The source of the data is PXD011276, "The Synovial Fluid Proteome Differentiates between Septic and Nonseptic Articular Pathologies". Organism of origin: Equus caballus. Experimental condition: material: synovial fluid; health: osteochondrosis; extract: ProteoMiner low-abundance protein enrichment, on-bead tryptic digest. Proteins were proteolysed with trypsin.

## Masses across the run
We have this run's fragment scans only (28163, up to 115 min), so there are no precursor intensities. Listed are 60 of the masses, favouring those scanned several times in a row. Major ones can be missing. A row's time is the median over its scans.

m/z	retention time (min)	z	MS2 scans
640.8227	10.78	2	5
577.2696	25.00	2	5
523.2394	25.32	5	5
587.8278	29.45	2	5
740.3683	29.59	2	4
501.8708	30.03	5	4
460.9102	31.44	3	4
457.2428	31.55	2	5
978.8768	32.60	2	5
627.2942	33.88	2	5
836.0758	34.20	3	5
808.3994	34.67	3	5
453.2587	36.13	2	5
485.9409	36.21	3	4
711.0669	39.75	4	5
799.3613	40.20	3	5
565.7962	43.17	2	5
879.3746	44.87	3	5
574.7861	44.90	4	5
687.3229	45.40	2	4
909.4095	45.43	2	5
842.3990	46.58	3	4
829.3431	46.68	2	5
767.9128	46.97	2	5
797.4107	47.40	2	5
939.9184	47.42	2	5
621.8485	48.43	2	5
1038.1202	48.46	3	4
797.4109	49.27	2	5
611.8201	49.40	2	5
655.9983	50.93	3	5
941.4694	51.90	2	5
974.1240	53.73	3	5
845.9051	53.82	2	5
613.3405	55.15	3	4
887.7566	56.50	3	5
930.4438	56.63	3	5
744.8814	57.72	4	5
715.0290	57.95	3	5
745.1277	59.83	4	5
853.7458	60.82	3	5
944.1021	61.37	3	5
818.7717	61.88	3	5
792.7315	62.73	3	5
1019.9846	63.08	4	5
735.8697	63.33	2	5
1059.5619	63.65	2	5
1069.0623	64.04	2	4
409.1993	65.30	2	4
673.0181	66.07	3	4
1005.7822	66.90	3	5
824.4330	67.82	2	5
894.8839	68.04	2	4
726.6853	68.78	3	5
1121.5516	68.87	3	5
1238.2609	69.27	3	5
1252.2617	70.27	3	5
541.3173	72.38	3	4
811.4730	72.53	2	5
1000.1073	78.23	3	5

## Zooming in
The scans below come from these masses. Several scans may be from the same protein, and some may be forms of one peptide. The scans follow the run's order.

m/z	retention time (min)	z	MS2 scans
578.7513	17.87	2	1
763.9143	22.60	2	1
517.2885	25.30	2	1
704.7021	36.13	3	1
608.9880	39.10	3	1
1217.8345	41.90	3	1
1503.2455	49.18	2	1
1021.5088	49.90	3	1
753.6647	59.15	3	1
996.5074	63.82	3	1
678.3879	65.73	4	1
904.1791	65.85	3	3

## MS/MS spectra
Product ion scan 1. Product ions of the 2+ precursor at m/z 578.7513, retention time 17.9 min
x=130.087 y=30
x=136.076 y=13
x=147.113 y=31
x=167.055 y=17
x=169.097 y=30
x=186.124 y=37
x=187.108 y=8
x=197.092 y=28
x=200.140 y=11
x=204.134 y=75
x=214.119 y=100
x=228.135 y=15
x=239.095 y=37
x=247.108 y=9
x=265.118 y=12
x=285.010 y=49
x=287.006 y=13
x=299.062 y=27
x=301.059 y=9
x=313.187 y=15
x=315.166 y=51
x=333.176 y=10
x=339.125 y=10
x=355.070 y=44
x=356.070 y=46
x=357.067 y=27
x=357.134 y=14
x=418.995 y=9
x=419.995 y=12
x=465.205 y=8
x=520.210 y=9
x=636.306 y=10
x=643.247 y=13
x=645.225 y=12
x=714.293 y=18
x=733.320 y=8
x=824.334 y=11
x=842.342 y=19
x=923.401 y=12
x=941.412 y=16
Assignments: 130.087 y(1)-NH3, 147.113 y(1), 186.124 a(2), 187.108 y(2)-NH3, 197.092 b(2)-NH3, 204.134 y(2), 214.119 b(2), 313.187 b(3), 339.125 y(3)-H2O, 357.134 y(3), 520.210 y(10)-H2O^2, 645.225 y(6)
Suggested sequence: VNVQAGAC[+57.0215]EGK, carrying an aluminium ion in place of three protons (+23.958 Da) at an undetermined site
Assignment confidence: 0.90

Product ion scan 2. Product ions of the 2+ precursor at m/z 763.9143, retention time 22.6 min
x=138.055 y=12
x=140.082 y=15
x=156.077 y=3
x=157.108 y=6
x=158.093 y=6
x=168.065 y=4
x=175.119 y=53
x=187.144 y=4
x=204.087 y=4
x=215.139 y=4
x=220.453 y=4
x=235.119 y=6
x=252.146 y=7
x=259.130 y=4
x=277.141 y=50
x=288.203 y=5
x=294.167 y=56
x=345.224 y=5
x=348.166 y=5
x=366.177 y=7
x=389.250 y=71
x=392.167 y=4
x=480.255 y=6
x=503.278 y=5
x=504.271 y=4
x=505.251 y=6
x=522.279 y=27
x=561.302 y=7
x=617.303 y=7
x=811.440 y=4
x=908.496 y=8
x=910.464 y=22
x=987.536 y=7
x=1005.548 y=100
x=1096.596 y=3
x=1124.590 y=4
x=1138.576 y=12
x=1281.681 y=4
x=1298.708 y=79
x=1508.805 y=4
Assignments: 157.108 y(1)-H2O, 158.093 y(1)-NH3, 175.119 y(1), 187.144 internal TL-CO, 215.139 internal TL, 235.119 internal PH, 288.203 y(2), 294.167 internal HR, 348.166 b(3)-H2O, 366.177 b(3), 389.250 y(3), 503.278 y(9)^2, 505.251 b(4)-NH3, 522.279 b(4), 561.302 y(5), 617.303 internal PPHIGD, 811.440 y(7), 908.496 y(8), 987.536 y(9)-H2O, 1005.548 y(9), 1138.576 b(10), 1281.681 y(11)-NH3, 1298.708 y(11)
Suggested sequence: LDHRPPHIGDTLR
Assignment confidence: 0.99

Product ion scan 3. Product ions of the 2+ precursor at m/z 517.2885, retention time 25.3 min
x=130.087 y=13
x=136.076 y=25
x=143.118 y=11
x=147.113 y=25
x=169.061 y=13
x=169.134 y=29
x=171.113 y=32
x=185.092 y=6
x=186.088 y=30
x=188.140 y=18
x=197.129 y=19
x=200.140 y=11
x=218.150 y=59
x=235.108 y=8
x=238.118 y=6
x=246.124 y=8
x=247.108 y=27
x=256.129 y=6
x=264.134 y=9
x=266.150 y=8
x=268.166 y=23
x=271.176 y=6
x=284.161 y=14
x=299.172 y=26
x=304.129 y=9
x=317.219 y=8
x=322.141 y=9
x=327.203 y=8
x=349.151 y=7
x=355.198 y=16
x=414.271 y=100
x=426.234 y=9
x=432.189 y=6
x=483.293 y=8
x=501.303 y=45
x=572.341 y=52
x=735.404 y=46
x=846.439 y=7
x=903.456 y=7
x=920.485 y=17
Assignments: 130.087 y(1)-NH3, 136.076 Y immonium, 143.118 a(2), 147.113 y(1), 169.134 internal PV-CO, 171.113 b(2), 185.092 internal SP, 186.088 internal GQ, 197.129 internal PV, 200.140 y(2)-H2O, 218.150 y(2), 235.108 internal YA, 238.118 internal ASP-H2O, 256.129 internal ASP, 266.150 internal SPV-H2O, 268.166 internal PVA, 271.176 a(3), 284.161 internal SPV, 299.172 b(3), 304.129 internal YAS-H2O, 317.219 y(3), 322.141 internal YAS, 349.151 internal GQY, 355.198 internal ASPV, 414.271 y(4), 483.293 y(5)-H2O, 501.303 y(5), 572.341 y(6), 735.404 y(7), 846.439 y(8)-NH3, 903.456 y(9)-NH3, 920.485 y(9)
Suggested sequence: LGQYASPVAK
Assignment confidence: 0.99

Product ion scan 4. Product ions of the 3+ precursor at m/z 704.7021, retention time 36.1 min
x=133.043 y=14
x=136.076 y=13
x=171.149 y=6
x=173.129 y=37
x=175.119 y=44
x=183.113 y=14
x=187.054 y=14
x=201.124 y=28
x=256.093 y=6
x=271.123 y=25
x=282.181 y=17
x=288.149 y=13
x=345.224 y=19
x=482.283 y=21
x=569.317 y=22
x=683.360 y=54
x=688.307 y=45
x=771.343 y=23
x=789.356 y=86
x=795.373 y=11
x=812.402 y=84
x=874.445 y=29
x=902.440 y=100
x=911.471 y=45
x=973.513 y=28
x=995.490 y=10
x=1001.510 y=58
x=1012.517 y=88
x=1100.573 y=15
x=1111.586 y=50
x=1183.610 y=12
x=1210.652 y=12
Assignments: 173.129 internal VT-CO, 175.119 y(1), 183.113 internal VT-H2O, 201.124 internal VT, 271.123 b(2)-NH3, 288.149 b(2), 345.224 y(3), 482.283 y(4), 569.317 y(5), 683.360 y(6), 688.307 b(6), 771.343 b(7)-H2O, 789.356 b(7), 795.373 y(7)-NH3, 812.402 y(7), 874.445 a(8), 902.440 b(8), 911.471 y(8), 973.513 a(9), 995.490 y(9)-NH3, 1001.510 b(9), 1012.517 y(9), 1100.573 b(10), 1111.586 y(10), 1183.610 b(11)-H2O, 1210.652 y(11)
Suggested sequence: MRPSTDTLVVTVENSHGLR
Assignment confidence: 0.99

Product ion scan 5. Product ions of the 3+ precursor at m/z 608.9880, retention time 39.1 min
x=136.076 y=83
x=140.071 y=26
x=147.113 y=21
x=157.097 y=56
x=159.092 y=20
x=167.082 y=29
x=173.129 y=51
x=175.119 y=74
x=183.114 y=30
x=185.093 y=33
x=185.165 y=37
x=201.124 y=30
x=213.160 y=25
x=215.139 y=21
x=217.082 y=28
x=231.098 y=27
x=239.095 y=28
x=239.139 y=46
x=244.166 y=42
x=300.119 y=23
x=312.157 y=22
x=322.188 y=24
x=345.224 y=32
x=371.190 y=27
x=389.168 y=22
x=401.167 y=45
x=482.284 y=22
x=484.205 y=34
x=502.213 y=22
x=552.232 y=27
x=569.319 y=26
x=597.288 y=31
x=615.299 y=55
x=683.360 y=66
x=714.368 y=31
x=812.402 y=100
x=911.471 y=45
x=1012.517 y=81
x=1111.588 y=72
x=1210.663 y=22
Against scan 4, the neutral mass is about 287.14 Da lighter. Recurring here: scan 4's y(4), y(5), y(6), y(7), y(8), y(9), y(10) and y(11). Shifted by that mass: that scan's b(6) to 401.167 (b(4) here), b(7) to 502.213 (b(5) here), b(8) to 615.299 (b(6) here), b(9) to 714.368 (b(7) here).
Assignments: 157.097 a(2), 167.082 b(2)-H2O, 173.129 internal VT-CO, 175.119 y(1), 183.114 internal VT-H2O, 185.093 b(2), 185.165 internal LV-CO, 201.124 internal VT, 213.160 internal LV, 215.139 internal TL, 217.082 internal TD, 345.224 y(3), 401.167 b(4), 482.284 y(4), 484.205 b(5)-H2O, 502.213 b(5), 569.319 y(5), 597.288 b(6)-H2O, 615.299 b(6), 683.360 y(6), 714.368 b(7), 812.402 y(7), 911.471 y(8), 1012.517 y(9), 1111.588 y(10), 1210.663 y(11)
Suggested sequence: PSTDTLVVTVENSHGLR
Assignment confidence: 0.99

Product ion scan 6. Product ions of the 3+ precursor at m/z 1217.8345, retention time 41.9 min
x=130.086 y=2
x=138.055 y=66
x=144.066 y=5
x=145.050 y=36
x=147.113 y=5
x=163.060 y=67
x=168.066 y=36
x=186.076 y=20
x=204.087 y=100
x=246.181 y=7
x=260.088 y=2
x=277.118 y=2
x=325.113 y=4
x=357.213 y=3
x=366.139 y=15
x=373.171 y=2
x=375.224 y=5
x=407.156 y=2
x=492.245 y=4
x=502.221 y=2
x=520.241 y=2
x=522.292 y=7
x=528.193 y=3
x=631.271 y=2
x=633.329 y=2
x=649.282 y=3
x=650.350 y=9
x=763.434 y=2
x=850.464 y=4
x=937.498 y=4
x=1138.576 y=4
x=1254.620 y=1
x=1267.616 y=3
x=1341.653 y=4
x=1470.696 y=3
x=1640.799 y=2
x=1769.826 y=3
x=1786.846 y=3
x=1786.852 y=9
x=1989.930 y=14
Assignments: 130.086 y(1)-NH3, 138.055 HexNAc fragment oxonium, 144.066 HexNAc fragment oxonium, 147.113 y(1), 168.066 HexNAc-2H2O oxonium, 186.076 HexNAc-H2O oxonium, 204.087 HexNAc oxonium, 246.181 y(2), 260.088 internal SDG, 277.118 internal FE, 357.213 y(3)-H2O, 366.139 HexHexNAc oxonium, 373.171 internal SDGL, 375.224 y(3), 407.156 b(4), 492.245 a(5), 520.241 b(5), 522.292 y(4), 528.193 Hex2HexNAc oxonium, 631.271 b(6)-H2O, 633.329 y(5)-NH3, 649.282 b(6), 650.350 y(5), 763.434 y(6), 850.464 y(7), 937.498 y(8), 1138.576 y(10), 1267.616 y(11), 1786.852 Y0, 1989.930 Y1
Suggested sequence: FSDGLESN[+1864.6342]SSIQFEVK
Assignment confidence: 0.90

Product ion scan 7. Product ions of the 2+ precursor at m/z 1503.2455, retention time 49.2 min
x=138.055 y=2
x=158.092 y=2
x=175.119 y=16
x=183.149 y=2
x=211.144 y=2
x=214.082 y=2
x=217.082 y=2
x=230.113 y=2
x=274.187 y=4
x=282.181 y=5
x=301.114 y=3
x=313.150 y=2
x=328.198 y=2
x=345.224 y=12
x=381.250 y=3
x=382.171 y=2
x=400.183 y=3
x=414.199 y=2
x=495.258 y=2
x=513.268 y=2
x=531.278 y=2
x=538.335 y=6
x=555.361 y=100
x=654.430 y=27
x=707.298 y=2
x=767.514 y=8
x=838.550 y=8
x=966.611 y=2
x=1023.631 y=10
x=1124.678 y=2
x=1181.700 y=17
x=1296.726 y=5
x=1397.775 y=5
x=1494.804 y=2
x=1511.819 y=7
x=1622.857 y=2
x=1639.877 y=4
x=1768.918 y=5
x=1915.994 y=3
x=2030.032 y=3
Assignments: 158.092 y(1)-NH3, 175.119 y(1), 183.149 internal PI-CO, 211.144 internal PI, 217.082 internal SE, 230.113 internal TQ, 274.187 y(2), 282.181 internal PIA, 328.198 y(3)-NH3, 345.224 y(3), 381.250 internal AIVP, 414.199 b(5)-H2O, 513.268 b(6)-H2O, 531.278 b(6), 538.335 y(5)-NH3, 555.361 y(5), 654.430 y(6), 767.514 y(7), 838.550 y(8), 966.611 y(9), 1023.631 y(10), 1124.678 y(11), 1181.700 y(12), 1296.726 y(13), 1397.775 y(14), 1494.804 y(15)-NH3, 1511.819 y(15), 1622.857 y(16)-NH3, 1639.877 y(16), 1768.918 y(17), 1915.994 y(18), 2030.032 y(19)
Suggested sequence: LSSGSVSETQNFEQNTDGTGQAIVPIAVR
Assignment confidence: 0.99

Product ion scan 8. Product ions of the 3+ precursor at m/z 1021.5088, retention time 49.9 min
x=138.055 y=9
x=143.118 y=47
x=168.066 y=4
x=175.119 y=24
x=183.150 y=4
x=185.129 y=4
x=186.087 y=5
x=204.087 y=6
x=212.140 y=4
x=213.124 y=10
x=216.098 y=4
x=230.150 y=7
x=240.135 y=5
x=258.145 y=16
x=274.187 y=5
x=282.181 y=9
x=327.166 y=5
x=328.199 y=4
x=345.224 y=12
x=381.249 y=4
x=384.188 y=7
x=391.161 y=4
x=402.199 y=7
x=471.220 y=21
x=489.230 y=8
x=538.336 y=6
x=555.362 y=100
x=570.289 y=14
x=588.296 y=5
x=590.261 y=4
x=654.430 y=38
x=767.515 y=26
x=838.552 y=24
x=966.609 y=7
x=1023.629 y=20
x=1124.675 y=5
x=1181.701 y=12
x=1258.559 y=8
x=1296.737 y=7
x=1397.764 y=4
Relative to scan 7, this peptide measures about 57.03 Da heavier. The peaks in common include that scan's y(7), y(8), y(9), y(10), y(11), y(12), y(13) and y(14). Moved by the same mass: scan 7's b(6) to 588.296.
Assignments: 143.118 a(1), 175.119 y(1), 185.129 internal AI, 186.087 internal GQ, 216.098 internal NT, 230.150 a(2), 240.135 b(2)-H2O, 258.145 b(2), 274.187 y(2), 282.181 internal PIA, 327.166 b(3)-H2O, 328.199 y(3)-NH3, 345.224 y(3), 381.249 internal AIVP, 384.188 b(4)-H2O, 391.161 internal NFE, 402.199 b(4), 471.220 b(5)-H2O, 489.230 b(5), 538.336 y(5)-NH3, 555.362 y(5), 570.289 b(6)-H2O, 588.296 b(6), 654.430 y(6), 767.515 y(7), 838.552 y(8), 966.609 y(9), 1023.629 y(10), 1124.675 y(11), 1181.701 y(12), 1296.737 y(13), 1397.764 y(14)
Suggested sequence: [+57.0215]-LSSGSVSETQNFEQNTDGTGQAIVPIAVR
Assignment confidence: 0.75

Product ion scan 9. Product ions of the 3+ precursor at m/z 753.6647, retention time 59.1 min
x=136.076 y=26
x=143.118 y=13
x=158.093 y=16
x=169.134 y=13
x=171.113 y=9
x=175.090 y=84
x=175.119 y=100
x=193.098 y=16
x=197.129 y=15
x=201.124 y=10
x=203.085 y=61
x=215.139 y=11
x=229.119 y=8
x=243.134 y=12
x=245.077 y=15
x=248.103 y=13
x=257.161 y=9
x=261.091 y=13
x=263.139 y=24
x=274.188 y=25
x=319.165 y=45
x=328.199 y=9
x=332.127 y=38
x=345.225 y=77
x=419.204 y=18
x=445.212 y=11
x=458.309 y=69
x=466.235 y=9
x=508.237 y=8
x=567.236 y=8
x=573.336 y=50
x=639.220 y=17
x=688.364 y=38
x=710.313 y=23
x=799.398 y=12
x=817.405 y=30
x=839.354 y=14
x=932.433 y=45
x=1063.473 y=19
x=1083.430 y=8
Assignments: -
Suggested sequence: unassigned

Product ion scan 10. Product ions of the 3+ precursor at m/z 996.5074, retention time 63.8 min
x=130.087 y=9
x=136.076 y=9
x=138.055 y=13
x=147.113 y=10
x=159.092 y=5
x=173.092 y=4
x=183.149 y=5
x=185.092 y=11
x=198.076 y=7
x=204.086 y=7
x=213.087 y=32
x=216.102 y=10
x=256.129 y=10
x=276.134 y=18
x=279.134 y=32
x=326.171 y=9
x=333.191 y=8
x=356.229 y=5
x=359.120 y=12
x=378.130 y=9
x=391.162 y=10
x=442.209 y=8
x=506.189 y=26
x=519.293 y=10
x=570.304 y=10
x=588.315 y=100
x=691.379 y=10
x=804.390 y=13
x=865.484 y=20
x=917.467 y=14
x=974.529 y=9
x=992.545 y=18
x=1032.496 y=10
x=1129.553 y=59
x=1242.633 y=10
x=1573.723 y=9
Assignments: 130.087 y(1)-NH3, 136.076 Y immonium, 147.113 y(1), 159.092 W immonium, 173.092 internal TA, 185.092 internal PD-CO, 213.087 internal PD, 256.129 internal PGT, 276.134 internal FQ, 326.171 internal IPD, 333.191 y(2), 359.120 internal QDD, 378.130 internal DDF, 391.162 internal FQD, 442.209 internal PGTW, 506.189 internal FQDD, 570.304 y(5)-H2O, 588.315 y(5), 804.390 y(7), 917.467 y(8), 1032.496 y(9), 1129.553 y(10), 1242.633 y(11)
Suggested sequence: KEVYTATSIFQDDFVIPDISEPGTWK via the M+1 peak
Assignment confidence: 0.90

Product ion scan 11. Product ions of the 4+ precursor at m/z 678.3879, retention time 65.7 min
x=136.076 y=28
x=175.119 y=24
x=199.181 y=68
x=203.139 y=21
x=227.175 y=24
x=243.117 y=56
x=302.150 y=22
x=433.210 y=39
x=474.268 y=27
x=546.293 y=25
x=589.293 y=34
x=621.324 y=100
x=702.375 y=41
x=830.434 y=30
Assignments: 136.076 Y immonium, 175.119 y(1), 199.181 a(2), 227.175 b(2), 302.150 internal PGF, 474.268 y(4), 589.293 y(5), 702.375 y(6), 830.434 y(7)
Suggested sequence: IIPGKPYILTAPGFLGEIQLDVEAR
Assignment confidence: 0.90

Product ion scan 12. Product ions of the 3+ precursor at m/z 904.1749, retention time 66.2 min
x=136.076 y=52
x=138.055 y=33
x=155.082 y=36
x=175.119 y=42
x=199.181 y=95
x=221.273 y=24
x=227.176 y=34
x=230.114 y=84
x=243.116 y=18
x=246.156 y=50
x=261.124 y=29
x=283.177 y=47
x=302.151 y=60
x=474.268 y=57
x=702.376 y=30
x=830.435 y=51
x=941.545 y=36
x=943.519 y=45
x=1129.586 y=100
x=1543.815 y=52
Same neutral mass as scan 11, in a different charge state and at about the same time. Shared peaks include that scan's b(2), y(1), y(4), y(6) and y(7).
Assignments: 136.076 Y immonium, 155.082 internal PG, 175.119 y(1), 199.181 a(2), 227.176 b(2), 246.156 y(2), 261.124 internal PY, 283.177 internal PGK, 302.151 internal PGF, 474.268 y(4), 702.376 y(6), 830.435 y(7), 943.519 y(8), 1129.586 y(10), 1543.815 y(14)
Suggested sequence: IIPGKPYILTAPGFLGEIQLDVEAR
Assignment confidence: 0.90

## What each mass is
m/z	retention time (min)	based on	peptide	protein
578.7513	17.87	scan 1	VNVQAGAC[+57.0215]EGK, carrying an aluminium ion in place of three protons (+23.958 Da) at an undetermined site	C4a anaphylatoxin (A0A9L0R7H5)
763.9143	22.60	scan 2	LDHRPPHIGDTLR	C4a anaphylatoxin (A0A9L0R7H5)
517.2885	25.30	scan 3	LGQYASPVAK	C4a anaphylatoxin (A0A9L0R7H5)
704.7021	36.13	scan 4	MRPSTDTLVVTVENSHGLR	C4a anaphylatoxin (A0A9L0R7H5)
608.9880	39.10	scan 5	PSTDTLVVTVENSHGLR	C4a anaphylatoxin (A0A9L0R7H5)
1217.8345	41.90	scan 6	FSDGLESN[+1864.6342]SSIQFEVK	C4a anaphylatoxin (A0A9L0R7H5)
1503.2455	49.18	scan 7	LSSGSVSETQNFEQNTDGTGQAIVPIAVR	C4a anaphylatoxin (A0A9L0R7H5)
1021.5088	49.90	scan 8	[+57.0215]-LSSGSVSETQNFEQNTDGTGQAIVPIAVR (uncertain)	C4a anaphylatoxin (A0A9L0R7H5), if the peptide is right
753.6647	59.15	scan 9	unlabelled	-
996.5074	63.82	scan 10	KEVYTATSIFQDDFVIPDISEPGTWK via the M+1 peak	C4a anaphylatoxin (A0A9L0R7H5)
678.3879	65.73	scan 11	IIPGKPYILTAPGFLGEIQLDVEAR	C4a anaphylatoxin (A0A9L0R7H5)
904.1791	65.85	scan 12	IIPGKPYILTAPGFLGEIQLDVEAR	C4a anaphylatoxin (A0A9L0R7H5)

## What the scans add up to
- Scans 1, 2, 3, 4, 5, 6, 7, 10, 11 and 12: 9 peptides of C4a anaphylatoxin (LOC100059239, A0A9L0R7H5). These scans cover residues 167-185, 189-214, 219-234, 245-269, 409-437, 477-489, 560-570 and 691-700 of its 1744 residues. Scan 8 may belong here too.